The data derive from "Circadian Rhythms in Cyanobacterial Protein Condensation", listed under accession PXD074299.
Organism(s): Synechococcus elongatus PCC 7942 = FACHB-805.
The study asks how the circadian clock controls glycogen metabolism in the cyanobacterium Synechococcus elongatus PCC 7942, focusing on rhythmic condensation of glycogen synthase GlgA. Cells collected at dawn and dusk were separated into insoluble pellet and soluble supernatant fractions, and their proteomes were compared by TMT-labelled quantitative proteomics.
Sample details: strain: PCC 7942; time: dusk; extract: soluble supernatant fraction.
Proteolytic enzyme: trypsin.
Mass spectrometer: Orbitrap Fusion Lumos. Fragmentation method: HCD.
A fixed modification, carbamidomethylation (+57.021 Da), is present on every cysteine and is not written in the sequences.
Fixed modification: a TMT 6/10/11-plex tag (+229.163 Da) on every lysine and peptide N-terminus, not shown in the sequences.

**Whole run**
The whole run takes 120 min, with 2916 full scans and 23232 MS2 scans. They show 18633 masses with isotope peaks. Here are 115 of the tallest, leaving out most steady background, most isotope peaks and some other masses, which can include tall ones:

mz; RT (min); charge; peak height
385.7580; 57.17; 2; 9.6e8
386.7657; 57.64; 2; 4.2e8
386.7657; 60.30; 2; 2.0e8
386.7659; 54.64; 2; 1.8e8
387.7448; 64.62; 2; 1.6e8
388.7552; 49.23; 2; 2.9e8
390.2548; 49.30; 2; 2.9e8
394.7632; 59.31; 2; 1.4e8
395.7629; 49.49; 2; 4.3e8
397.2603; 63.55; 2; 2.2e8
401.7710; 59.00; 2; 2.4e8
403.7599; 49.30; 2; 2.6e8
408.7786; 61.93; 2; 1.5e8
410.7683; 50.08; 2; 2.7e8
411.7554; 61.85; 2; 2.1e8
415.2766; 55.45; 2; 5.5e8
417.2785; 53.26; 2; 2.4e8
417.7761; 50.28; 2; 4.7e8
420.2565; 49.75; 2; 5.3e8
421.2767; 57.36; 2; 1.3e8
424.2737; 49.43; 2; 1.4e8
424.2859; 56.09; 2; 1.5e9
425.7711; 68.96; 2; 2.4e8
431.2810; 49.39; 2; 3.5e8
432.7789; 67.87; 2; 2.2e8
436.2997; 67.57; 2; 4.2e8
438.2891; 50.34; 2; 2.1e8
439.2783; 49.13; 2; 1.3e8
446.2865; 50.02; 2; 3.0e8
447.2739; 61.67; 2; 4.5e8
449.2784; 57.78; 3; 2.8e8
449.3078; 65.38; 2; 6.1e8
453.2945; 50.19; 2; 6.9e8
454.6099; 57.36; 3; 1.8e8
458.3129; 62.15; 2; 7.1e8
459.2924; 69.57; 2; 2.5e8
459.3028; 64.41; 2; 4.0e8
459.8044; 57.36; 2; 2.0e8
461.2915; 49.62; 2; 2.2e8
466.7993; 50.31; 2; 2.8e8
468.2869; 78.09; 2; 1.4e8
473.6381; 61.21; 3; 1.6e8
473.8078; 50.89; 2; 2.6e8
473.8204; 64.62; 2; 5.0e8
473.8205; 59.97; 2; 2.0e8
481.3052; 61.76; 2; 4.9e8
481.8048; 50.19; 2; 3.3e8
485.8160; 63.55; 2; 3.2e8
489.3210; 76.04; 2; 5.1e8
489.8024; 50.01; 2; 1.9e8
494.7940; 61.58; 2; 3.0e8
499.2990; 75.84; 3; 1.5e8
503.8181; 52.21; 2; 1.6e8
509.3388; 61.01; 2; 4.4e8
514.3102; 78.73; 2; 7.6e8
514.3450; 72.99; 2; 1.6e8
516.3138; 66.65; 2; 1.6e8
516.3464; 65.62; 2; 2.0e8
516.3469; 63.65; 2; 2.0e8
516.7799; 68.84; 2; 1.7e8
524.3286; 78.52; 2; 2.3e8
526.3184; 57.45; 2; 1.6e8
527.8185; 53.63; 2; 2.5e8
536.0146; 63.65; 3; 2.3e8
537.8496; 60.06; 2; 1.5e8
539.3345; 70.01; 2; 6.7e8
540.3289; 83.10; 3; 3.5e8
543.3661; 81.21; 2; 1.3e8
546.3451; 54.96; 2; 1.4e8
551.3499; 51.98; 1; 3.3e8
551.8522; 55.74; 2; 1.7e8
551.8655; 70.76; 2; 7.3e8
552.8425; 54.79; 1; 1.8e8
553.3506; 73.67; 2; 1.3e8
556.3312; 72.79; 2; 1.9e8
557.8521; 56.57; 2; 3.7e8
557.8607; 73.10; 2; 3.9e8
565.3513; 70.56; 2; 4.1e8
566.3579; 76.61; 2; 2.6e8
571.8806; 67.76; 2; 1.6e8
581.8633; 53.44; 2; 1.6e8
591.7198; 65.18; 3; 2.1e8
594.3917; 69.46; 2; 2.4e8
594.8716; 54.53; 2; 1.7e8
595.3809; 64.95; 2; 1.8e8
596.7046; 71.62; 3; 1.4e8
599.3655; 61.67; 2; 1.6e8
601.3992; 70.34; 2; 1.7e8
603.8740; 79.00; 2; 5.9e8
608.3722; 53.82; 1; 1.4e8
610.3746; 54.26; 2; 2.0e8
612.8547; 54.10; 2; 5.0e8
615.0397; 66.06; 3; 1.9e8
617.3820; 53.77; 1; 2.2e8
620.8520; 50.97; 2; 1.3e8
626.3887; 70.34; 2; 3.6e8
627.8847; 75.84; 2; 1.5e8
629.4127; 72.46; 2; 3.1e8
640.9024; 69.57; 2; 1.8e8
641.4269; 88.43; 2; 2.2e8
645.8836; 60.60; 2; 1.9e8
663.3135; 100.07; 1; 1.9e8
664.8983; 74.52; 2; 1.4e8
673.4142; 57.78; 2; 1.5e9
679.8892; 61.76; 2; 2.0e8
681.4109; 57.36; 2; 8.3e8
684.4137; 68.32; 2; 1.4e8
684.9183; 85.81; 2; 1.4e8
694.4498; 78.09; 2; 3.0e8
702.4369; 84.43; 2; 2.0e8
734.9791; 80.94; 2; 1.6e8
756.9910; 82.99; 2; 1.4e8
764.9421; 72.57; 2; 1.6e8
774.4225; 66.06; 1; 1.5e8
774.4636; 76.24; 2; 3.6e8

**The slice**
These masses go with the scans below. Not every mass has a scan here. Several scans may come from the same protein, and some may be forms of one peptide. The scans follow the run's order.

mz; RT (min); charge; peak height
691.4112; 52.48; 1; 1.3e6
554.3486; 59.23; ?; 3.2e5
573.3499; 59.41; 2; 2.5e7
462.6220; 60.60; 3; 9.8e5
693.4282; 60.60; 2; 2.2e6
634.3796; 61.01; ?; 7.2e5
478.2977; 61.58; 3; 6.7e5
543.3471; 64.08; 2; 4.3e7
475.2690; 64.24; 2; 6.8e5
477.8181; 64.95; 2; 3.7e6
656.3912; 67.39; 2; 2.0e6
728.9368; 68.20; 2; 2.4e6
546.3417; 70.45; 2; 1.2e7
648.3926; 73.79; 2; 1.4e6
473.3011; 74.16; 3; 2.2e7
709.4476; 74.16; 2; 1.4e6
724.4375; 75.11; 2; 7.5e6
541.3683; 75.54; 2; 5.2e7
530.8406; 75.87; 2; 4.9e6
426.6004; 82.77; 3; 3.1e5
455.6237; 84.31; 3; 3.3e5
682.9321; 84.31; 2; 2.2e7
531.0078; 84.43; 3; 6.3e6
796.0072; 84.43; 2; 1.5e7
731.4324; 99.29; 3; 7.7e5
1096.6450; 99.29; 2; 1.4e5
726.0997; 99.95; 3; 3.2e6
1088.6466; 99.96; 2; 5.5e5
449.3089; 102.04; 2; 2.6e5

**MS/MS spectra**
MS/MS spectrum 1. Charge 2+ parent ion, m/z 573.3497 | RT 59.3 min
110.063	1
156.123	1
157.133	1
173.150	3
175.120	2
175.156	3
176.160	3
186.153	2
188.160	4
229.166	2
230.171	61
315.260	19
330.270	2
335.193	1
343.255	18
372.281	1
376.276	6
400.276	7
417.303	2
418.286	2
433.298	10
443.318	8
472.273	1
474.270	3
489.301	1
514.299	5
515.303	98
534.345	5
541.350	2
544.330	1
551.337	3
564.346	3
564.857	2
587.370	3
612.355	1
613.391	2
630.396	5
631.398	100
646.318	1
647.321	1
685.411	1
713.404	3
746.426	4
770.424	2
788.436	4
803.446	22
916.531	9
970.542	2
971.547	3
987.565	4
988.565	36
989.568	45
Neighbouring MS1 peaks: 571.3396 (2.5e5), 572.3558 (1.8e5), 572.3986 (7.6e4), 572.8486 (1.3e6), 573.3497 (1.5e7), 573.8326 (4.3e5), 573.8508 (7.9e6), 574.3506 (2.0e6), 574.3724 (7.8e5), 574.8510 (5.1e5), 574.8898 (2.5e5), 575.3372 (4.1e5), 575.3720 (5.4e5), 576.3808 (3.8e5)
Call: IGDPTGK - 99%
Protein: Tyrosine--tRNA ligase (tyrS, Q31K19)
What each peak is:
whole tag	230.17
a(1)	315.26
b(1)	343.26
a(2)	372.28
y(1)	376.28
b(2)	400.28
y(2)	433.30
b(3)	515.30
y(3)	534.35
prec-H2O 2+	564.35
prec-H2O 2+ isotope	564.86
b(4)	612.36
y(4)-H2O	613.39
y(4)	631.40
a(5)	685.41
b(5)	713.40
y(5)	746.43
b(6)	770.42
y(6)	803.45

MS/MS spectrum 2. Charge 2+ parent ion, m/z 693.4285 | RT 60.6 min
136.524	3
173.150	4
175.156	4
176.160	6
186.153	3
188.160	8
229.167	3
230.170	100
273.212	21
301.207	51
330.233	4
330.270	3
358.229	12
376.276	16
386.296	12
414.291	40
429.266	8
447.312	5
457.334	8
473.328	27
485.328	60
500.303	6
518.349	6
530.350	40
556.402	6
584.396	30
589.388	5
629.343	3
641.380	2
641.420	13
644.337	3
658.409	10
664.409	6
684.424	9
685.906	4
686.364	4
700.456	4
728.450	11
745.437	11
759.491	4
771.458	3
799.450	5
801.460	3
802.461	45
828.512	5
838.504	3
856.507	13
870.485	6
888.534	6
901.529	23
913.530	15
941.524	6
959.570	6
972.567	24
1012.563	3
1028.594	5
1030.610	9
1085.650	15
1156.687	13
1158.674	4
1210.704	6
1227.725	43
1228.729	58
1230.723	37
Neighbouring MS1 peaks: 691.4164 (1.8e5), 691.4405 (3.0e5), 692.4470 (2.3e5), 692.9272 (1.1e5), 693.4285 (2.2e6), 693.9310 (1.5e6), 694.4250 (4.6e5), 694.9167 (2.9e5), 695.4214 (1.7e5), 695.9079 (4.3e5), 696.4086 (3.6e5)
Call: ALAVGSQGPK - 99%
Protein: ATPase (Synpcc7942_0513, Q31QX4)
What each peak is:
whole tag	230.17
a(1)	273.21
b(1)	301.21
y(1)	376.28
a(2)	386.30
b(2)	414.29
a(3)	457.33
y(2)	473.33
b(3)	485.33
y(3)	530.35
a(4)	556.40
b(4)	584.40
y(4)-NH3	641.38
b(5)	641.42
y(4)	658.41
prec-H2O 2+	684.42
a(6)	700.46
b(6)	728.45
y(5)	745.44
y(6)	802.46
a(7)	828.51
b(7)-H2O	838.50
b(7)	856.51
y(7)	901.53
b(8)	913.53
y(8)	972.57
y(9)	1085.65

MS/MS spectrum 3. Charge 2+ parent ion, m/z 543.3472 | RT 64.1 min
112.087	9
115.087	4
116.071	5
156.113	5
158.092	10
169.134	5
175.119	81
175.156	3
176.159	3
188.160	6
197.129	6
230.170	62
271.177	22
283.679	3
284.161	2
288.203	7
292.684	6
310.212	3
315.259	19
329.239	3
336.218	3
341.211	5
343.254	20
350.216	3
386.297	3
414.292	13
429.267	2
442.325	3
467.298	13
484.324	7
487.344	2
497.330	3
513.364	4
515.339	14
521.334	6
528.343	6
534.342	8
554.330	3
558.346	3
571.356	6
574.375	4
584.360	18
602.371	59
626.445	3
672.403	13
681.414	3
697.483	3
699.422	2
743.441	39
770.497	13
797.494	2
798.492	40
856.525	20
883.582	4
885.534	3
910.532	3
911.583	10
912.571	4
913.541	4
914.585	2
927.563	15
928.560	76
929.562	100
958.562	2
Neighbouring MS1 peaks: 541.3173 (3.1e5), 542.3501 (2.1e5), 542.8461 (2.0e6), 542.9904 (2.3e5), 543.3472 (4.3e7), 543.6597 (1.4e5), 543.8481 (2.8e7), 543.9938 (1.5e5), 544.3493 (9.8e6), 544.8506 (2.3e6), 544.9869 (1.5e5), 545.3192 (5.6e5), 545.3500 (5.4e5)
Call: LATSPVLR - 99%
Protein: Gamma-glutamyl phosphate reductase (proA, Q31KZ6)
What each peak is:
imm(R-NH3)	112.09
y(1)-NH3	158.09
internal PV-CO	169.13
y(1)	175.12
internal PV	197.13
whole tag	230.17
y(2)-NH3	271.18
internal SPV	284.16
y(2)	288.20
internal PVL	310.21
a(1)	315.26
b(1)	343.25
a(2)	386.30
b(2)	414.29
y(4)-NH3	467.30
y(4)	484.32
a(3)	487.34
b(3)-H2O	497.33
b(3)	515.34
prec-H2O 2+	534.34
y(5)-NH3	554.33
y(5)	571.36
a(4)	574.38
b(4)-H2O	584.36
b(4)	602.37
y(6)	672.40
b(5)-H2O	681.41
b(5)	699.42
y(7)	743.44
a(6)	770.50
b(6)	798.49
a(7)	883.58
b(7)	911.58

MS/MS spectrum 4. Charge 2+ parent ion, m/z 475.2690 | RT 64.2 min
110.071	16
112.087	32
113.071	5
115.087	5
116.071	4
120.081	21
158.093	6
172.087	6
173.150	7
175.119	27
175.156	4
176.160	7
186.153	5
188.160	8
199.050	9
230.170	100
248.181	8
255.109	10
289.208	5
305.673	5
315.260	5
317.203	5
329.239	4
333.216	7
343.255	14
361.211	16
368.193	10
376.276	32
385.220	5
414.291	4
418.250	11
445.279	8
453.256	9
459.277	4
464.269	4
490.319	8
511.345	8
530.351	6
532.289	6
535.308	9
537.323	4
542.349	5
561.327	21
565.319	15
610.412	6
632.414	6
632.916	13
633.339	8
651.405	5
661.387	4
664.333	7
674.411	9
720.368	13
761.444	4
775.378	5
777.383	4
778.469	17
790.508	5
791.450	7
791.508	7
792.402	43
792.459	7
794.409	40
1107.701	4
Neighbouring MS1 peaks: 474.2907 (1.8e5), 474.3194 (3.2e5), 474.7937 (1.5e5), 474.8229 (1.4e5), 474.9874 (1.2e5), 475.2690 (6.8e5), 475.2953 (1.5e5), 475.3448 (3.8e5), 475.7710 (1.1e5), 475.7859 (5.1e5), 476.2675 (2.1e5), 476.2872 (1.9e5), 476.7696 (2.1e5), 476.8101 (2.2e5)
Call: unassigned

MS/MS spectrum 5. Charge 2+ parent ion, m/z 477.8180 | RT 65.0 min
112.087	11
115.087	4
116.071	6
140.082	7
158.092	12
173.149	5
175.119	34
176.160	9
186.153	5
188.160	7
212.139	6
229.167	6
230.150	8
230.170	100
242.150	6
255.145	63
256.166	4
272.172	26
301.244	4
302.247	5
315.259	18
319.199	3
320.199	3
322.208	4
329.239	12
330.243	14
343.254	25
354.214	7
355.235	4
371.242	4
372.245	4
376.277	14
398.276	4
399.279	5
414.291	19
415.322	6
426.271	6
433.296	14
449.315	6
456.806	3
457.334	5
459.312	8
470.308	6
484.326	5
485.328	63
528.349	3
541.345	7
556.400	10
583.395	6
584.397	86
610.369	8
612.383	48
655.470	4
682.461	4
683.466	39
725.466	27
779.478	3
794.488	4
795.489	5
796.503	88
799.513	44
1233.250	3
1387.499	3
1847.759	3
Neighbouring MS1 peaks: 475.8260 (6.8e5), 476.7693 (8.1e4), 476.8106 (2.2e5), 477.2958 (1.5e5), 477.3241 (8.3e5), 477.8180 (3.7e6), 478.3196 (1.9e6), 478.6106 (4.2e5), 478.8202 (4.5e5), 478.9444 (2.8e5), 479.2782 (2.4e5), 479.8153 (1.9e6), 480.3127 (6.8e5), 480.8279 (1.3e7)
Call: LAAVVPR - 99%
Protein: Periplasmic polyamine-binding protein of ABC transporter (Synpcc7942_2266, Q31KX3)
What each peak is:
imm(R-NH3)	112.09
y(1)-NH3	158.09
y(1)	175.12
whole tag	230.17
internal AAV	242.15
y(2)-NH3	255.15
y(2)	272.17
a(1)	315.26
b(1)	343.25
y(3)-NH3	354.21
y(3)	371.24
b(2)	414.29
a(3)	457.33
y(4)	470.31
b(3)	485.33
y(5)	541.35
a(4)	556.40
b(4)	584.40
y(6)	612.38
a(5)	655.47
b(5)	683.47

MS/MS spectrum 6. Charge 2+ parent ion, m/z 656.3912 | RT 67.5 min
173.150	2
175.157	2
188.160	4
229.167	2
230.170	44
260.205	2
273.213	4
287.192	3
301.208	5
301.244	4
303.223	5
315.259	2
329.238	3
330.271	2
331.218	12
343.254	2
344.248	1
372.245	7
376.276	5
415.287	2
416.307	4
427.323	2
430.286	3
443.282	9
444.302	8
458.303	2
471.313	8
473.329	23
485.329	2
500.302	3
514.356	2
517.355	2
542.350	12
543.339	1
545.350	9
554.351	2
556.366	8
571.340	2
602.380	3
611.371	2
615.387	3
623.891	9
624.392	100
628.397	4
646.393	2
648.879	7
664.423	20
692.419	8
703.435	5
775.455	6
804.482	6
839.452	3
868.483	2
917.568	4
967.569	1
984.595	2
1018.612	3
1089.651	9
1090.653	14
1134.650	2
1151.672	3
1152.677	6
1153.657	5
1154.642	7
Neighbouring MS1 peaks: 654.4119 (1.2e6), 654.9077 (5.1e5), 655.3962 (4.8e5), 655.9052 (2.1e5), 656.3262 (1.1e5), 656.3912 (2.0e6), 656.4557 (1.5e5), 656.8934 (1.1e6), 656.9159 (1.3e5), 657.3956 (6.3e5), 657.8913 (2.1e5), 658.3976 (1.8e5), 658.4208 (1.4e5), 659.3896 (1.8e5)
Call: TITFM[+15.9949]PK - 99%
Protein: Glutamine synthetase (Synpcc7942_2156, Q31L83)
What each peak is:
whole tag	230.17
a(1)	303.22
b(1)	331.22
y(1)	376.28
a(2)	416.31
b(2)	444.30
y(2)	473.33
a(3)	517.36
b(3)	545.35
y(3)-CH4SO	556.37
prec-CH4SO 2+	624.39
a(4)	664.42
b(4)	692.42
y(4)-CH4SO	703.44
b(5)-CH4SO	775.46
y(5)-CH4SO	804.48
b(5)	839.45
y(5)	868.48
y(6)-CH4SO	917.57

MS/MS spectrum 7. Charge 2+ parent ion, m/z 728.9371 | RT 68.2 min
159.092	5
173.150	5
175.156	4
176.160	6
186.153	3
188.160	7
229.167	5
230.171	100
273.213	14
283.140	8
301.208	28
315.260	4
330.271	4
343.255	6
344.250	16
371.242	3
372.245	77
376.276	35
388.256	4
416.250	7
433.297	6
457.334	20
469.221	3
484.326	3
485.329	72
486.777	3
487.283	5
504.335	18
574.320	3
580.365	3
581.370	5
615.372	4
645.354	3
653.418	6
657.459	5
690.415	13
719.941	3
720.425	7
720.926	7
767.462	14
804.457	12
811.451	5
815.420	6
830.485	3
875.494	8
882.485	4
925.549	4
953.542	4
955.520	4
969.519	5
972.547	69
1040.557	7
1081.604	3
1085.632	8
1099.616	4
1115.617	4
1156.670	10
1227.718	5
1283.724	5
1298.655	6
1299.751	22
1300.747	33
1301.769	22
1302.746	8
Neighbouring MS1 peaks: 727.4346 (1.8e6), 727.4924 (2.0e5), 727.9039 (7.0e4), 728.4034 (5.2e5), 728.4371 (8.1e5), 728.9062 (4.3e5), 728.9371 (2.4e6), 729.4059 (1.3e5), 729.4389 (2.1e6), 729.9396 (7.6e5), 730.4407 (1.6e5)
Call: AALPANWQK - 99%
Protein: Cytidyltransferase-related (Synpcc7942_0205, Q31RT2)
What each peak is:
imm(W)	159.09
whole tag	230.17
a(1)	273.21
internal PAN	283.14
b(1)	301.21
a(2)	344.25
b(2)	372.25
y(1)	376.28
a(3)	457.33
internal PANW	469.22
b(3)	485.33
y(6) 2+	486.78
y(2)	504.34
b(5)	653.42
y(3)	690.42
prec-NH3 2+	720.43
prec-NH3 2+ isotope	720.93
b(6)	767.46
y(4)	804.46
y(5)	875.49
a(7)	925.55
b(7)	953.54
y(6)-NH3	955.52
y(6)	972.55
b(8)	1081.60
y(7)	1085.63
y(8)	1156.67

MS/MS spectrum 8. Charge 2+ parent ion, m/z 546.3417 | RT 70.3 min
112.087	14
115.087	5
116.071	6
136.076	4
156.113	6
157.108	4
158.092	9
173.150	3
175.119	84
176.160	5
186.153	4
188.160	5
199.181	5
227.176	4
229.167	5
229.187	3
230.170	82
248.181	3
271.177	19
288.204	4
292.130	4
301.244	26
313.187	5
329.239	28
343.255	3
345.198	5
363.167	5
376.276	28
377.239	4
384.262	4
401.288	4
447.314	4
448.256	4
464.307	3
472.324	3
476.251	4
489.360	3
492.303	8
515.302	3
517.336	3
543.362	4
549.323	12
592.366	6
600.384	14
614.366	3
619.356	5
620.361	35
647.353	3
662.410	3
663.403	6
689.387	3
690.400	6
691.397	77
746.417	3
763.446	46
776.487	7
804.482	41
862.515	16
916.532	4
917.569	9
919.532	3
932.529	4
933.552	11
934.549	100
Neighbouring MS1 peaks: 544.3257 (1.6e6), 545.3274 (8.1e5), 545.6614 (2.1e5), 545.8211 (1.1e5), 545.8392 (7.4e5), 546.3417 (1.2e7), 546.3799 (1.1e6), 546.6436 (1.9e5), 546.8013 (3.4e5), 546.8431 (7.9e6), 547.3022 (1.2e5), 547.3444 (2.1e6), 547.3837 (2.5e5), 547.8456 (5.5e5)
Call: VYGAALLR - 99%
Protein: Dehydrogenase subunit-like protein (Synpcc7942_1572, Q31MW7)
What each peak is:
imm(R-NH3)	112.09
imm(Y)	136.08
y(1)-H2O	157.11
y(1)-NH3	158.09
y(1)	175.12
internal LL-CO	199.18
internal LL	227.18
whole tag	230.17
y(2)-NH3	271.18
y(2)	288.20
internal YGA	292.13
a(1)	301.24
internal GAAL	313.19
b(1)	329.24
internal YGAA	363.17
y(3)-NH3	384.26
y(3)	401.29
a(2)	464.31
y(4)	472.32
b(2)	492.30
y(5)	543.36
b(3)	549.32
a(4)	592.37
y(6)	600.38
b(4)	620.36
a(5)	663.40
b(5)	691.40
y(7)-NH3	746.42
y(7)	763.45
a(6)	776.49
b(6)	804.48
b(7)	917.57

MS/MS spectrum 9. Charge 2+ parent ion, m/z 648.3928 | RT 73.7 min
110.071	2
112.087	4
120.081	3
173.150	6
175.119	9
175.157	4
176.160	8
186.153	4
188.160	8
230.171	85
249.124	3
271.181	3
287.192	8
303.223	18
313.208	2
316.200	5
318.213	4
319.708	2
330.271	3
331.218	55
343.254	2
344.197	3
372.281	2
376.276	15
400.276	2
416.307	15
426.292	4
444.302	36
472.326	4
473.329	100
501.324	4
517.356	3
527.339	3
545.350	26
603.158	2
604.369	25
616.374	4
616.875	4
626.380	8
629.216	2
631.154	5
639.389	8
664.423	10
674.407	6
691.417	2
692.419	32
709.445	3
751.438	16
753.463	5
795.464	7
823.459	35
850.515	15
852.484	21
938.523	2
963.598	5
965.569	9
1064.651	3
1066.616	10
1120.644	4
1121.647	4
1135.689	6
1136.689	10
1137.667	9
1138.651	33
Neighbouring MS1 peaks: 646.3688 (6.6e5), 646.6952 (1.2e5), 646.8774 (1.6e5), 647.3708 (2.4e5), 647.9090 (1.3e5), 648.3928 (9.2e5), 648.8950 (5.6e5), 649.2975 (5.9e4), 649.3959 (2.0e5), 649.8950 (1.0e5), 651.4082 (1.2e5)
Relative to scan 6, this peptide measures about 16.00 Da lighter. Recurring here: scan 6's b(1), b(2), b(3), b(4), y(1) and y(2). Shifted by that mass: scan 6's b(5) to 823.46, y(5) to 852.48.
Call: TITFMPK - 99%
Protein: Glutamine synthetase (Synpcc7942_2156, Q31L83)
What each peak is:
imm(F)	120.08
whole tag	230.17
internal TF	249.12
a(1)	303.22
b(1)	331.22
y(1)	376.28
a(2)	416.31
b(2)-H2O	426.29
b(2)	444.30
y(2)	473.33
a(3)	517.36
b(3)-H2O	527.34
b(3)	545.35
y(3)	604.37
prec-H2O 2+	639.39
a(4)	664.42
b(4)-H2O	674.41
b(4)	692.42
y(4)	751.44
a(5)	795.46
b(5)	823.46
y(5)	852.48
y(6)	965.57

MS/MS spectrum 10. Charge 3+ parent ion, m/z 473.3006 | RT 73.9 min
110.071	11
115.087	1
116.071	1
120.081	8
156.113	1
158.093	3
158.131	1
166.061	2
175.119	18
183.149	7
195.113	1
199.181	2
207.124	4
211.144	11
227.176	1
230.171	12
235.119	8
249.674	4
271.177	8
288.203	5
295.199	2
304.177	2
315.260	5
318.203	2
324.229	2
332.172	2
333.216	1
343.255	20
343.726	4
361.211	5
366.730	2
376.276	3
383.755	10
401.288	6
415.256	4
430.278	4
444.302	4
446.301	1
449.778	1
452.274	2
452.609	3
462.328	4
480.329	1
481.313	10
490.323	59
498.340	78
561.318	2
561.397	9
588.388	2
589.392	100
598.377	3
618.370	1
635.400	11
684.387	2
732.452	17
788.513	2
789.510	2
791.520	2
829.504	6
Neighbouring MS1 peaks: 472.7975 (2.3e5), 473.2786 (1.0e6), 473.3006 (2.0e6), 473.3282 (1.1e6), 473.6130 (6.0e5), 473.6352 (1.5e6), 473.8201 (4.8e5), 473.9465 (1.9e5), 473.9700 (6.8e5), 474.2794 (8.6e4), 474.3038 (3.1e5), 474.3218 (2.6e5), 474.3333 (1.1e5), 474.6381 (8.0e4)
Call: IFVPPHPLIR - 99%
Protein: Uracil phosphoribosyltransferase (upp, Q31MH4)
What each peak is:
imm(H)	110.07
imm(F)	120.08
y(1)-NH3	158.09
y(1)	175.12
internal PL-CO	183.15
internal PP	195.11
internal LI-CO	199.18
internal PH-CO	207.12
internal PL	211.14
internal LI	227.18
whole tag	230.17
internal PH	235.12
y(4) 2+	249.67
y(2)-NH3	271.18
y(2)	288.20
a(1)	315.26
y(5) 2+	318.20
internal PLI	324.23
internal PPH	332.17
b(1)	343.26
y(6) 2+	366.73
y(3)	401.29
y(7) 2+	415.26
a(2)	462.33
y(4)-H2O	480.33
y(4)-NH3	481.31
b(2)	490.32
y(4)	498.34
a(3)	561.40
b(3)	589.39
y(5)-NH3	618.37
y(5)	635.40
y(6)	732.45
y(7)	829.50

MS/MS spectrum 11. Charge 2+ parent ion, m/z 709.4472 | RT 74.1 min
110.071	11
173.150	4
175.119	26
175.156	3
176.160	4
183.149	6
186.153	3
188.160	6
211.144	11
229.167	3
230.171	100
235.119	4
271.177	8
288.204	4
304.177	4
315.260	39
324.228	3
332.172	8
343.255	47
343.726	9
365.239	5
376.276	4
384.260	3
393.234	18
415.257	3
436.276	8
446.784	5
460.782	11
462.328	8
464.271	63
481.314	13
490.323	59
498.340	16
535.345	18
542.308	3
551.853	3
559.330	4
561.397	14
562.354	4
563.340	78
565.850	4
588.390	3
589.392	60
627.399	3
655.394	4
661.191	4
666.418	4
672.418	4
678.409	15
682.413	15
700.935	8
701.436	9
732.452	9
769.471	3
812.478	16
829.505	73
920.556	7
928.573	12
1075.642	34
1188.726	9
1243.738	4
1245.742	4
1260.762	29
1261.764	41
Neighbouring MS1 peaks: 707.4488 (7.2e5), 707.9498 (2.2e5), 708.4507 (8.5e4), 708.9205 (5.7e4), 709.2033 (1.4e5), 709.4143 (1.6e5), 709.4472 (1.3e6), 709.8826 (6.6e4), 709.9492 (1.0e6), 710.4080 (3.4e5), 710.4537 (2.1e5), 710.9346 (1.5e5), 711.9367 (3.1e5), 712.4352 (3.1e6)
The same neutral mass as scan 10, at another charge and at about the same time. Shared peaks include scan 10's b(2), b(3), y(1), y(2), y(4), y(6), y(7) and y(7) 2+.
Call: IFVPPHPLIR - 99%
Protein: Uracil phosphoribosyltransferase (upp, Q31MH4)
What each peak is:
imm(H)	110.07
y(1)	175.12
internal PL-CO	183.15
internal PL	211.14
whole tag	230.17
internal PH	235.12
y(2)-NH3	271.18
y(2)	288.20
a(1)	315.26
internal PLI	324.23
internal PPH	332.17
b(1)	343.26
y(3)-NH3	384.26
y(7) 2+	415.26
b(6) 2+	460.78
a(2)	462.33
y(4)-NH3	481.31
b(2)	490.32
y(4)	498.34
internal PPHPL	542.31
a(3)	561.40
b(8) 2+	565.85
b(3)	589.39
internal PPHPLI	655.39
prec-NH3 2+	700.94
prec-NH3 2+ isotope	701.44
y(6)	732.45
y(7)-NH3	812.48
y(7)	829.51
b(6)	920.56
y(8)	928.57
y(9)	1075.64

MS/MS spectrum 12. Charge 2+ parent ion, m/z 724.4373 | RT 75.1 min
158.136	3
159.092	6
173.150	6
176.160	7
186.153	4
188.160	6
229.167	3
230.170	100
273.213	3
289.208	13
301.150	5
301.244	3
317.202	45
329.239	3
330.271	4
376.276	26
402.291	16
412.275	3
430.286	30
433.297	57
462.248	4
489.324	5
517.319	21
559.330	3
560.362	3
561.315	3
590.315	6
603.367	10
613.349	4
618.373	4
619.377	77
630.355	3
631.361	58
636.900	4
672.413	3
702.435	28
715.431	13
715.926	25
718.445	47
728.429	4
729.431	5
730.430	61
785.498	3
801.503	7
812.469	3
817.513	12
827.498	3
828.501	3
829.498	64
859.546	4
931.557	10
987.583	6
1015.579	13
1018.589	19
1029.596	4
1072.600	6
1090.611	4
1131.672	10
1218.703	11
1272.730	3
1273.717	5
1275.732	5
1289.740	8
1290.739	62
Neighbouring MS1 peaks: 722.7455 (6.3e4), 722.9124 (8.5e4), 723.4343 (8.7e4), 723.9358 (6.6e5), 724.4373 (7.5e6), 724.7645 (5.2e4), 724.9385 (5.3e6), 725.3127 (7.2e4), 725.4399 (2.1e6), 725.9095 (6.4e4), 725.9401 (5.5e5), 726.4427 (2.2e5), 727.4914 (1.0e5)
Call: SLSNVVWGK - 99%
Protein: Oxalate decarboxylase (Synpcc7942_2388, Q31KK1)
What each peak is:
imm(W)	159.09
whole tag	230.17
a(1)	289.21
internal SNV	301.15
b(1)	317.20
y(1)	376.28
a(2)	402.29
b(2)-H2O	412.28
b(2)	430.29
y(2)	433.30
a(3)	489.32
b(3)	517.32
a(4)	603.37
b(4)-H2O	613.35
y(3)	619.38
b(4)	631.36
a(5)	702.44
prec-H2O 2+	715.43
prec-NH3 2+	715.93
y(4)	718.45
b(5)	730.43
a(6)	801.50
b(6)-NH3	812.47
y(5)	817.51
b(6)	829.50
y(6)	931.56
a(7)	987.58
b(7)	1015.58
y(7)	1018.59
b(8)	1072.60
y(8)	1131.67

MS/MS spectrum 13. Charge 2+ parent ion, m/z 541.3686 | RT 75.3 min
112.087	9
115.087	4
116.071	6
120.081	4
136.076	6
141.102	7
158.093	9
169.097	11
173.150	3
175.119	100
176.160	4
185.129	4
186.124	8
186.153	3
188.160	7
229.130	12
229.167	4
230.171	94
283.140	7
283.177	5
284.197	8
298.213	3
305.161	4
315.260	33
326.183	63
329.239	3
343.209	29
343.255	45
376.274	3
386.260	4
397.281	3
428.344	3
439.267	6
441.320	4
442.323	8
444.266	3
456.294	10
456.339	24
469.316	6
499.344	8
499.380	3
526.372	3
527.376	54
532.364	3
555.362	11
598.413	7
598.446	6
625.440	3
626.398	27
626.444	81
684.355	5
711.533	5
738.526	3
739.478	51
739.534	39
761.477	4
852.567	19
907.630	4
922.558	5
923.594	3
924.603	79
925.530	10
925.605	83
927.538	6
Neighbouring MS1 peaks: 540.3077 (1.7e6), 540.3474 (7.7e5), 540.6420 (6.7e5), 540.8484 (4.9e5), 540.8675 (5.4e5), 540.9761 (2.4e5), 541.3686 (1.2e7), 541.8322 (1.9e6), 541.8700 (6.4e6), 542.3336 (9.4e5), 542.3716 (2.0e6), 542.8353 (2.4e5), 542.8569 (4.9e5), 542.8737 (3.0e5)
Call: ILAVIPAR - 99%
Protein: 3-deoxy-manno-octulosonate cytidylyltransferase (kdsB, Q31KU9)
What each peak is:
imm(R-NH3)	112.09
internal PA-CO	141.10
y(1)-NH3	158.09
internal PA	169.10
y(1)	175.12
internal LA	185.13
y(2)-NH3	229.13
whole tag	230.17
internal LAV	284.20
a(1)	315.26
y(3)-NH3	326.18
y(3)	343.21
b(1)	343.26
internal LAVI	397.28
a(2)	428.34
y(4)-NH3	439.27
y(4)	456.29
b(2)	456.34
a(3)	499.38
b(3)	527.38
prec-H2O 2+	532.36
y(5)	555.36
a(4)	598.45
y(6)	626.40
b(4)	626.44
a(5)	711.53
y(7)	739.48
b(5)	739.53

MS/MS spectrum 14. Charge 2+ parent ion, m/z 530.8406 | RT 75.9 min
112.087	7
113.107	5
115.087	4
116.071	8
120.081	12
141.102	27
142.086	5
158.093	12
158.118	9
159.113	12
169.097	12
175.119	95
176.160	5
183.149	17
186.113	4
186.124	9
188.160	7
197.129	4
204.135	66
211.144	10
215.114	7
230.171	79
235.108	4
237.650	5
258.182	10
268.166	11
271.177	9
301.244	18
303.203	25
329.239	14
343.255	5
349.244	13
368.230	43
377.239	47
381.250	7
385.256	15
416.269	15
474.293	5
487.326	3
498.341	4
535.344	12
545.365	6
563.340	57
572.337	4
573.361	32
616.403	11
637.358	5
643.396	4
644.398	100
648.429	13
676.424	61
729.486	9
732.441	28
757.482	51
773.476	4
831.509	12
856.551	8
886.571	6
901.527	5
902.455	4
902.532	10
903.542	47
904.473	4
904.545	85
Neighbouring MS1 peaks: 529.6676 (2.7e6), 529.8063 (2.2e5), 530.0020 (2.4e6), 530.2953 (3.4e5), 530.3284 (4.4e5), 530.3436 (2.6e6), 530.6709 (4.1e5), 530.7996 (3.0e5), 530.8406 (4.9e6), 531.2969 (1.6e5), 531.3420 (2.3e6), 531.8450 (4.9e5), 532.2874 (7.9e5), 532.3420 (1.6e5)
Call: VSFIPIR - 99%
Protein: Cytidyltransferase-related (Synpcc7942_0205, Q31RT2)
What each peak is:
imm(R-NH3)	112.09
imm(F)	120.08
y(1)-NH3	158.09
y(1)	175.12
whole tag	230.17
y(2)-NH3	271.18
a(1)	301.24
b(1)	329.24
y(3)-NH3	368.23
y(3)	385.26
b(2)	416.27
y(4)	498.34
a(3)	535.34
b(3)	563.34
a(4)	648.43
b(4)	676.42
y(6)	732.44
b(5)	773.48

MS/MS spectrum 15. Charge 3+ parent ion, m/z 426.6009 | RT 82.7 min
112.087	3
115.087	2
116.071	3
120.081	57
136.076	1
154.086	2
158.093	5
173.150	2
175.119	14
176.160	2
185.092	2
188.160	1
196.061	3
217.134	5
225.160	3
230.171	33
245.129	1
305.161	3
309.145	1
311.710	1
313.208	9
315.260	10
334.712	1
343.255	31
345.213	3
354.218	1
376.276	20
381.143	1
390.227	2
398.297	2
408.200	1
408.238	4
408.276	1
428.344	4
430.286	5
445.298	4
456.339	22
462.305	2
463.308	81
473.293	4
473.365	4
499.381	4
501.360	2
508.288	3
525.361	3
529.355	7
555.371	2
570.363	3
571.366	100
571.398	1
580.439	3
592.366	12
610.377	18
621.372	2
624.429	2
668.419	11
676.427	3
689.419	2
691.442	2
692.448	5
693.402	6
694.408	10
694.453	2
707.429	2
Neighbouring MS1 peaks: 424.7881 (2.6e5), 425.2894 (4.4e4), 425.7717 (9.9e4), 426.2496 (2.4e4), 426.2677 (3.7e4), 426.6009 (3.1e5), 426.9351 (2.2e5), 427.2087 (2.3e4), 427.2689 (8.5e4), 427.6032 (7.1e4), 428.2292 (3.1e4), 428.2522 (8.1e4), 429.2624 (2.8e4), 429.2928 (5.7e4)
Call: LLDPFSK - 99%
Protein: Secretion protein HlyD (Synpcc7942_2368, Q31KM1)
What each peak is:
imm(F)	120.08
internal PF-CO	217.13
whole tag	230.17
internal PF	245.13
a(1)	315.26
b(1)	343.26
y(4)-H2O 2+	345.21
y(4) 2+	354.22
y(1)	376.28
a(2)	428.34
y(2)-H2O	445.30
b(2)	456.34
y(2)	463.31
b(3)	571.37
y(3)-H2O	592.37
y(3)	610.38
b(4)	668.42
y(4)-H2O	689.42
y(4)	707.43

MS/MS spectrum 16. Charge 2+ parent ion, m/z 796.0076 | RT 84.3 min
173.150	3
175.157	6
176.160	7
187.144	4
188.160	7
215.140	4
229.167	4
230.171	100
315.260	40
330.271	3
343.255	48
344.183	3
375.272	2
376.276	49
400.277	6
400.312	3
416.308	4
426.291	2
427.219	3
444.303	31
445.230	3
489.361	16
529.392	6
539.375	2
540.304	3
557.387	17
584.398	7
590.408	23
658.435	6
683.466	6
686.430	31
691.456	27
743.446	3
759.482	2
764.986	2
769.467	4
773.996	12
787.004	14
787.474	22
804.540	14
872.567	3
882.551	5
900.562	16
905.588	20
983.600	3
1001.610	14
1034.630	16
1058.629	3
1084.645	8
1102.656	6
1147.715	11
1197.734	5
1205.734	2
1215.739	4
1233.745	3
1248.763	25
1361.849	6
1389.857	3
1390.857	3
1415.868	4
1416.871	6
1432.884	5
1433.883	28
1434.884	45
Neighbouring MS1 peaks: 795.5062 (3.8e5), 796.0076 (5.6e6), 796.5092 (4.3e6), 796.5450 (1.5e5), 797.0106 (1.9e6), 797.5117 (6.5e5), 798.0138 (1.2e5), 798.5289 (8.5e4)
Call: ITLETLTTIK - 99%
Protein: Gamma-glutamyl phosphate reductase (proA, Q31KZ6)
What each peak is:
internal TL-CO	187.14
internal TL	215.14
whole tag	230.17
a(1)	315.26
b(1)	343.26
internal TLE	344.18
y(1)	376.28
a(2)	416.31
b(2)-H2O	426.29
b(2)	444.30
internal TLET	445.23
y(2)	489.36
a(3)	529.39
b(3)-H2O	539.38
b(3)	557.39
y(3)	590.41
a(4)	658.44
b(4)	686.43
y(4)	691.46
a(5)	759.48
b(5)-H2O	769.47
prec-H2O 2+	787.00
b(5)	787.47
y(5)	804.54
a(6)	872.57
b(6)-H2O	882.55
b(6)	900.56
y(6)	905.59
b(7)-H2O	983.60
b(7)	1001.61
y(7)	1034.63
b(8)-H2O	1084.65
b(8)	1102.66
y(8)	1147.72
b(9)-H2O	1197.73
b(9)	1215.74
y(9)	1248.76

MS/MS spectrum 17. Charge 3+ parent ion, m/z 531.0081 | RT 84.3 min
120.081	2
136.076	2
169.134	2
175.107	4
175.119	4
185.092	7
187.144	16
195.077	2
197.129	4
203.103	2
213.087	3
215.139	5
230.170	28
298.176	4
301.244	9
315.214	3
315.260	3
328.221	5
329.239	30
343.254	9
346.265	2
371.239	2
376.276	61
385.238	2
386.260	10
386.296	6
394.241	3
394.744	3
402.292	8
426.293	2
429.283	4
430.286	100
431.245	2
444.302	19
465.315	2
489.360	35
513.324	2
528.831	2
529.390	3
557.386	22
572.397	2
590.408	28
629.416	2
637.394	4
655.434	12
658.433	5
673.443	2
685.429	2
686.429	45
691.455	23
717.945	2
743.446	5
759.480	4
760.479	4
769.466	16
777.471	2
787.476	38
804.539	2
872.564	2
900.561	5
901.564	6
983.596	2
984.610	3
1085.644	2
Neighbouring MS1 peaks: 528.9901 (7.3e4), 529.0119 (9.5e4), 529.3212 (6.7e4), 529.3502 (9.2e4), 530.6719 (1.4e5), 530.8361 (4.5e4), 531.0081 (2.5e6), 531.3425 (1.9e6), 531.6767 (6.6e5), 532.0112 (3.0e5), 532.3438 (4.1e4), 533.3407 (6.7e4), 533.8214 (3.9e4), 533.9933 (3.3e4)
Same neutral mass as scan 16, at another charge and at about the same time. Recurring here: that scan's b(4), b(5), b(6), y(1), y(2), y(3), y(4) and y(5).
Call: ITLETLTTIK - 99%
Protein: Gamma-glutamyl phosphate reductase (proA, Q31KZ6)
What each peak is:
internal TT-CO	175.11
internal TT-H2O	185.09
internal TL-CO	187.14
internal TL-H2O	197.13
internal TT	203.10
internal TL	215.14
whole tag	230.17
a(1)	315.26
b(1)	343.25
y(1)	376.28
b(2)-H2O	426.29
b(2)	444.30
y(2)	489.36
a(3)	529.39
b(3)	557.39
y(3)-H2O	572.40
y(3)	590.41
a(4)	658.43
y(4)-H2O	673.44
b(4)	686.43
y(4)	691.46
a(5)	759.48
b(5)-H2O	769.47
b(5)	787.48
y(5)	804.54
a(6)	872.56
b(6)	900.56
b(7)-H2O	983.60

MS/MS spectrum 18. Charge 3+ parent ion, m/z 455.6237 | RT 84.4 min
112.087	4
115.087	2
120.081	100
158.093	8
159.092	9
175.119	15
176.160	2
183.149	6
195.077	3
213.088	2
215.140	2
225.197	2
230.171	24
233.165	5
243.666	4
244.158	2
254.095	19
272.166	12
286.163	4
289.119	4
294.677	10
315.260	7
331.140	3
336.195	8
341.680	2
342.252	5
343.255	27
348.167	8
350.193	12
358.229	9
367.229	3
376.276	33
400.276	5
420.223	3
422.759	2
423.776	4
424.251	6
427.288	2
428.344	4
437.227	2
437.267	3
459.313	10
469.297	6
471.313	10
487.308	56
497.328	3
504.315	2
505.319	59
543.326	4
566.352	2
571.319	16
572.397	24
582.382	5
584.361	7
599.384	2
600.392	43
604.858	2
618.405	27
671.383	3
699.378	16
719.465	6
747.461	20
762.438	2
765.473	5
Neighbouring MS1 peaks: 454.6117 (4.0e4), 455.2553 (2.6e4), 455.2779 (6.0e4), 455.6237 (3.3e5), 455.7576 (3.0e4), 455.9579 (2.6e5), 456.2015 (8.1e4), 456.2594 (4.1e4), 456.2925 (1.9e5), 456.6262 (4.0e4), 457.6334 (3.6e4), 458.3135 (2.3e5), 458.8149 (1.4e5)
Call: LGSIFLEK - 99%
Protein: TPR repeat (Synpcc7942_1274, Q31NR5)
What each peak is:
imm(F)	120.08
whole tag	230.17
y(2)-H2O 2+	244.16
a(1)	315.26
b(1)	343.26
y(1)	376.28
b(2)	400.28
a(3)	459.31
b(3)-H2O	469.30
b(3)	487.31
y(2)	505.32
a(4)	572.40
b(4)-H2O	582.38
b(4)	600.39
y(3)	618.41
a(5)	719.47
b(5)	747.46
y(4)	765.47

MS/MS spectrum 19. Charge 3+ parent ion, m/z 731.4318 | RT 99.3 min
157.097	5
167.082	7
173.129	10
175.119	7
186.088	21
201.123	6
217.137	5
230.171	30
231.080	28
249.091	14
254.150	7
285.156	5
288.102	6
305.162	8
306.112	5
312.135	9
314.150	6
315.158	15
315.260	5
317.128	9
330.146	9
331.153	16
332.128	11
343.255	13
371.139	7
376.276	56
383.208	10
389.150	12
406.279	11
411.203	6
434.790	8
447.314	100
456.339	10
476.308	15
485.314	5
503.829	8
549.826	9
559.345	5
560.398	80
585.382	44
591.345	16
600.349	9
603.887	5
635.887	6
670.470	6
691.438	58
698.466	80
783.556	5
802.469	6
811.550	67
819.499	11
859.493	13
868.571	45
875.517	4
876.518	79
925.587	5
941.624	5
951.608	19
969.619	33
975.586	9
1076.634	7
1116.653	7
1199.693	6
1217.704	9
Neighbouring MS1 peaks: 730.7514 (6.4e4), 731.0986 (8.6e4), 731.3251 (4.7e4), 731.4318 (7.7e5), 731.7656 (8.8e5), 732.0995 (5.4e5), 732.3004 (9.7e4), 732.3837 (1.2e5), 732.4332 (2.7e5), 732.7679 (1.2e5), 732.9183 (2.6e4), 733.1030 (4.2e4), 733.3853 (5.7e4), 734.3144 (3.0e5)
Call: ILELLGTM[+15.9949]TVGQMLAK - 99%
Protein: Tyrosine--tRNA ligase (tyrS, Q31K19)
What each peak is:
internal VG	157.10
internal TV-CO	173.13
internal GQ	186.09
internal TV	201.12
whole tag	230.17
internal TM[+15.9949]-H2O	231.08
internal TM[+15.9949]	249.09
internal VGQ	285.16
internal GTM[+15.9949]-H2O	288.10
internal GTM[+15.9949]	306.11
a(1)	315.26
internal GQM	317.13
b(1)	343.26
y(1)	376.28
y(2)	447.31
b(2)	456.34
y(3)	560.40
b(3)	585.38
a(4)	670.47
y(4)	691.44
b(4)	698.47
a(5)	783.56
y(5)-NH3	802.47
b(5)	811.55
y(5)	819.50
y(6)-NH3	859.49
b(6)	868.57
y(6)	876.52
a(7)	941.62
b(7)-H2O	951.61
b(7)	969.62
y(7)	975.59
y(8)	1076.63
b(8)	1116.65
b(9)-H2O	1199.69
b(9)	1217.70

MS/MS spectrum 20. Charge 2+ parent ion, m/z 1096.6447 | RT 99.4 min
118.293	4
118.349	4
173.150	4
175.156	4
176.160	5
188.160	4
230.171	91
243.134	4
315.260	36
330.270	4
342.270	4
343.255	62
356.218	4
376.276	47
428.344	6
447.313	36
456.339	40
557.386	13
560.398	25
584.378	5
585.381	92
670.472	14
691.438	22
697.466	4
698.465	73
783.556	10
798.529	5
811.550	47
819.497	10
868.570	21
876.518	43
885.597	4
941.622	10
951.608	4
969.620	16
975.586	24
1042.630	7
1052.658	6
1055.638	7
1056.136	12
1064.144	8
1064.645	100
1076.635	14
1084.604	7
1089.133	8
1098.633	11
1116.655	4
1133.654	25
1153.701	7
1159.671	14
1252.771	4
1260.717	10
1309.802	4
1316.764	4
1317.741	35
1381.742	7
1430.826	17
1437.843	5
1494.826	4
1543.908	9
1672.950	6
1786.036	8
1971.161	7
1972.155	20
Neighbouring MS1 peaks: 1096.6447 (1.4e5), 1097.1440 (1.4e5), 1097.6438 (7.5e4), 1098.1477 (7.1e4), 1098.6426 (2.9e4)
Same neutral mass as scan 19, in a different charge state and at about the same time. The peaks in common include that scan's y(1), y(2), y(3), y(4), y(5), y(6), y(7) and y(8).
Call: ILELLGTM[+15.9949]TVGQMLAK - 99%
Protein: Tyrosine--tRNA ligase (tyrS, Q31K19)
What each peak is:
whole tag	230.17
internal LE	243.13
a(1)	315.26
b(1)	343.26
internal LEL	356.22
y(1)	376.28
a(2)	428.34
y(2)	447.31
b(2)	456.34
a(3)	557.39
y(3)	560.40
b(3)	585.38
a(4)	670.47
y(4)	691.44
b(4)	698.47
a(5)	783.56
b(5)	811.55
y(5)	819.50
b(6)	868.57
y(6)	876.52
a(7)	941.62
b(7)-H2O	951.61
b(7)	969.62
y(7)	975.59
b(8)-CH4SO	1052.66
prec-CH4SO 2+	1064.65
y(8)	1076.64
b(8)	1116.66
b(9)-CH4SO	1153.70
y(9)-CH4SO	1159.67
b(10)-CH4SO	1252.77
y(10)-CH4SO	1260.72
b(11)-CH4SO	1309.80
b(10)	1316.76
y(11)-CH4SO	1317.74
y(11)	1381.74
y(12)-CH4SO	1430.83
b(12)-CH4SO	1437.84
y(12)	1494.83
y(13)-CH4SO	1543.91
y(14)-CH4SO	1672.95
y(15)-CH4SO	1786.04

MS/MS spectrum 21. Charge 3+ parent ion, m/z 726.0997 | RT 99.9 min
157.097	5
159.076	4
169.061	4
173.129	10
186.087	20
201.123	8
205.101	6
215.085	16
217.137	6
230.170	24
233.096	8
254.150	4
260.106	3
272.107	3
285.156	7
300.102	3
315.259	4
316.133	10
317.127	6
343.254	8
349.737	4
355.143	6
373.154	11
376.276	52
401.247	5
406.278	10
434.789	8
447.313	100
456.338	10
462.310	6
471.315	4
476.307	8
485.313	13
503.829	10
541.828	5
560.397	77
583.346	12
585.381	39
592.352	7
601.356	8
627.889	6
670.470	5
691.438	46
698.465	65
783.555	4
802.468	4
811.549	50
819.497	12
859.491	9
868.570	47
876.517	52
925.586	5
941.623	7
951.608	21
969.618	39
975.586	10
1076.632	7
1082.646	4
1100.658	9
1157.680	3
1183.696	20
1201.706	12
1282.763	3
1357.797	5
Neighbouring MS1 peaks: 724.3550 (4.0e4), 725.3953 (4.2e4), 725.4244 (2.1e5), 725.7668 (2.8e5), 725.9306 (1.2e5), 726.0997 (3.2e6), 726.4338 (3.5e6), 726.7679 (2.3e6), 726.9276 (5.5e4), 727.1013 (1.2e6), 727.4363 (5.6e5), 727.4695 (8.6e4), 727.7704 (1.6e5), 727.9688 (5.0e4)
Against scan 19, this peptide measures about 16.00 Da lighter. Recurring here: that scan's y(1), y(2), y(3), y(4), y(5), y(6), y(7) and y(8). Moved by the same mass: scan 19's b(8) to 1100.66, b(9) to 1201.71.
Call: ILELLGTMTVGQMLAK - 99%
Protein: Tyrosine--tRNA ligase (tyrS, Q31K19)
What each peak is:
internal VG	157.10
internal GT	159.08
internal TV-CO	173.13
internal GQ	186.09
internal TV	201.12
internal TM-CO	205.10
internal TM-H2O	215.09
whole tag	230.17
internal TM	233.10
internal QM	260.11
internal VGQ	285.16
a(1)	315.26
internal GQM	317.13
b(1)	343.25
y(1)	376.28
y(2)	447.31
b(2)	456.34
y(3)	560.40
b(3)	585.38
a(4)	670.47
y(4)	691.44
b(4)	698.47
a(5)	783.56
y(5)-NH3	802.47
b(5)	811.55
y(5)	819.50
y(6)-NH3	859.49
b(6)	868.57
y(6)	876.52
a(7)	941.62
b(7)-H2O	951.61
b(7)	969.62
y(7)	975.59
y(8)	1076.63
b(8)-H2O	1082.65
b(8)	1100.66
b(9)-H2O	1183.70
b(9)	1201.71
b(10)-H2O	1282.76
b(11)	1357.80

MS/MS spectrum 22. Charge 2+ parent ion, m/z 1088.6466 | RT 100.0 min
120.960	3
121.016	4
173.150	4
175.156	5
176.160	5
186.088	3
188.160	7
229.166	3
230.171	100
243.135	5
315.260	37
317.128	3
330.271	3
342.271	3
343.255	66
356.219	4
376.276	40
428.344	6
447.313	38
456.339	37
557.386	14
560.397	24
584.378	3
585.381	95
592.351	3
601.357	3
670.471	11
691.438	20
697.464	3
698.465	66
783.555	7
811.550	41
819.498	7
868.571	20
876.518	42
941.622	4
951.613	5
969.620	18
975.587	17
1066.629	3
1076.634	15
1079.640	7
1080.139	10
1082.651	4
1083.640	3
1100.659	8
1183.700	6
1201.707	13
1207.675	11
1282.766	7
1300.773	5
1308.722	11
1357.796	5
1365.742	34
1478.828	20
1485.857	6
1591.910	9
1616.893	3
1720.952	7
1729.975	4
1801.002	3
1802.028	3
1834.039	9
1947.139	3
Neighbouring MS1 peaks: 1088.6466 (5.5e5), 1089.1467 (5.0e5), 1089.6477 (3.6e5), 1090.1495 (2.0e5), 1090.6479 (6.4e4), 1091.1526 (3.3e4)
The same neutral mass as scan 21, at another charge and at about the same time. Shared peaks include scan 21's y(1), y(2), y(3), y(4), y(5), y(6), y(7) and y(8).
Call: ILELLGTMTVGQMLAK - 99%
Protein: Tyrosine--tRNA ligase (tyrS, Q31K19)
What each peak is:
internal GQ	186.09
whole tag	230.17
internal LE	243.14
a(1)	315.26
internal GQM	317.13
b(1)	343.26
internal LEL	356.22
y(1)	376.28
a(2)	428.34
y(2)	447.31
b(2)	456.34
a(3)	557.39
y(3)	560.40
b(3)	585.38
a(4)	670.47
y(4)	691.44
b(4)	698.47
a(5)	783.56
b(5)	811.55
y(5)	819.50
b(6)	868.57
y(6)	876.52
a(7)	941.62
b(7)-H2O	951.61
b(7)	969.62
y(7)	975.59
y(8)	1076.63
prec-H2O 2+	1079.64
prec-NH3 2+	1080.14
b(8)-H2O	1082.65
b(8)-H2O isotope	1083.64
b(8)	1100.66
b(9)-H2O	1183.70
b(9)	1201.71
y(9)	1207.68
b(10)-H2O	1282.77
b(10)	1300.77
y(10)	1308.72
b(11)	1357.80
y(11)	1365.74
y(12)	1478.83
b(12)	1485.86
y(13)	1591.91
b(13)	1616.89
y(14)	1720.95
b(14)	1729.98
b(15)	1801.00
b(15) isotope	1802.03
y(15)	1834.04

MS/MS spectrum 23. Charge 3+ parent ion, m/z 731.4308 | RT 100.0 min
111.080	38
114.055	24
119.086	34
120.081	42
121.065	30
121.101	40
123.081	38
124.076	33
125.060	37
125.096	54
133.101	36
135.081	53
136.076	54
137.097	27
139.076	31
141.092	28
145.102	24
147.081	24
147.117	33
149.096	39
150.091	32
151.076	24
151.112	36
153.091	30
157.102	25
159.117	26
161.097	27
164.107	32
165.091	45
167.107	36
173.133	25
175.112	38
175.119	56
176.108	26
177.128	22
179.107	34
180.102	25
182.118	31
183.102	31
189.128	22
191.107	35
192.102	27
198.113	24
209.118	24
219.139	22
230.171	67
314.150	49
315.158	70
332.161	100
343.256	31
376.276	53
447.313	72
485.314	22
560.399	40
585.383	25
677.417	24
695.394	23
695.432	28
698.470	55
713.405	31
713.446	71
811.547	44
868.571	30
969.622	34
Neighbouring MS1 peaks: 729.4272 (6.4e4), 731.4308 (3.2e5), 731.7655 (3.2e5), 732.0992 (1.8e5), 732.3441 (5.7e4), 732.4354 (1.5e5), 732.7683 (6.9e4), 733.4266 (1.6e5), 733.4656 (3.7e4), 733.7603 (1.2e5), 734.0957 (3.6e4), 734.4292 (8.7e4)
The same precursor as scan 19. Recurring here: that scan's b(3), b(4), b(5), b(6), b(7), y(1), y(2) and y(3).
Call: ILELLGTM[+15.9949]TVGQMLAK - 50% / ILELLGTMTVGQM[+15.9949]LAK - 45%
Positional isomers that this scan does not fully resolve.
Protein: Tyrosine--tRNA ligase (tyrS, Q31K19)
What each peak is, taking the likeliest candidate:
whole tag	230.17
b(1)	343.26
y(1)	376.28
y(2)	447.31
y(3)	560.40
b(3)	585.38
b(4)	698.47
b(5)	811.55
b(6)	868.57
b(7)	969.62

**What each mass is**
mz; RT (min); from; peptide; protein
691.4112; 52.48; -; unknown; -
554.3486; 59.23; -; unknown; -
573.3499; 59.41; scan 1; IGDPTGK; tyrS
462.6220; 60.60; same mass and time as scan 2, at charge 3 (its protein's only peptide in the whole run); ALAVGSQGPK; ATPase (Q31QX4) (rests on one peptide)
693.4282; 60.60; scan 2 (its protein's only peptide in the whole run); ALAVGSQGPK; ATPase (Q31QX4) (rests on one peptide)
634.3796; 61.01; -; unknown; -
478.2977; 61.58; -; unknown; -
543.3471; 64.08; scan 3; LATSPVLR; proA
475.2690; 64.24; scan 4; unknown; -
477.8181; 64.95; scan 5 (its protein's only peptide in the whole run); LAAVVPR; Periplasmic polyamine-binding protein of ABC transporter (Q31KX3) (rests on one peptide)
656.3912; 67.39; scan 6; TITFM[+15.9949]PK; Glutamine synthetase (Q31L83)
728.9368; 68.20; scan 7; AALPANWQK; Cytidyltransferase-related (Q31RT2)
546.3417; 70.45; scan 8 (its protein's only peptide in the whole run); VYGAALLR; Dehydrogenase subunit-like protein (Q31MW7) (rests on one peptide)
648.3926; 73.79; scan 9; TITFMPK; Glutamine synthetase (Q31L83)
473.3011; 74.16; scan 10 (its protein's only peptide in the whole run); IFVPPHPLIR; upp (rests on one peptide)
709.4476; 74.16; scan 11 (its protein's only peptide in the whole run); IFVPPHPLIR; upp (rests on one peptide)
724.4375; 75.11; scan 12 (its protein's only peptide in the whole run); SLSNVVWGK; Oxalate decarboxylase (Q31KK1) (rests on one peptide)
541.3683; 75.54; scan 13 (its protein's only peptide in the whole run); ILAVIPAR; kdsB (rests on one peptide)
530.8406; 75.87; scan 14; VSFIPIR; Cytidyltransferase-related (Q31RT2)
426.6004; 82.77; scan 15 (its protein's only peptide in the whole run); LLDPFSK; Secretion protein HlyD (Q31KM1) (rests on one peptide)
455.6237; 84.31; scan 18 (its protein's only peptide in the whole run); LGSIFLEK; TPR repeat (Q31NR5) (rests on one peptide)
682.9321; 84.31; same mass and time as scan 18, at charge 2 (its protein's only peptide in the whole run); LGSIFLEK; TPR repeat (Q31NR5) (rests on one peptide)
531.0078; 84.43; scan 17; ITLETLTTIK; proA
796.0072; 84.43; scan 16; ITLETLTTIK; proA
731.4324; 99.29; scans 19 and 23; ILELLGTM[+15.9949]TVGQMLAK; tyrS
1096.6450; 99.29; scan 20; ILELLGTM[+15.9949]TVGQMLAK; tyrS
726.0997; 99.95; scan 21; ILELLGTMTVGQMLAK; tyrS
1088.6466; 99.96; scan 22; ILELLGTMTVGQMLAK; tyrS
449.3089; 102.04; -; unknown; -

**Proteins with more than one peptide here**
- Scans 1, 19, 20, 21, 22 and 23: 2 peptides of Tyrosine--tRNA ligase (tyrS, Q31K19). These scans cover residues 85-91 and 143-158 of its 402 residues.
- Scans 3, 16 and 17: 2 peptides of Gamma-glutamyl phosphate reductase (proA, Q31KZ6). These scans cover residues 216-223 and 397-406 of its 414 residues.
- Scans 7 and 14: 2 peptides of Cytidyltransferase-related (Synpcc7942_0205, Q31RT2). These scans cover residues 61-69 and 71-77 of its 338 residues.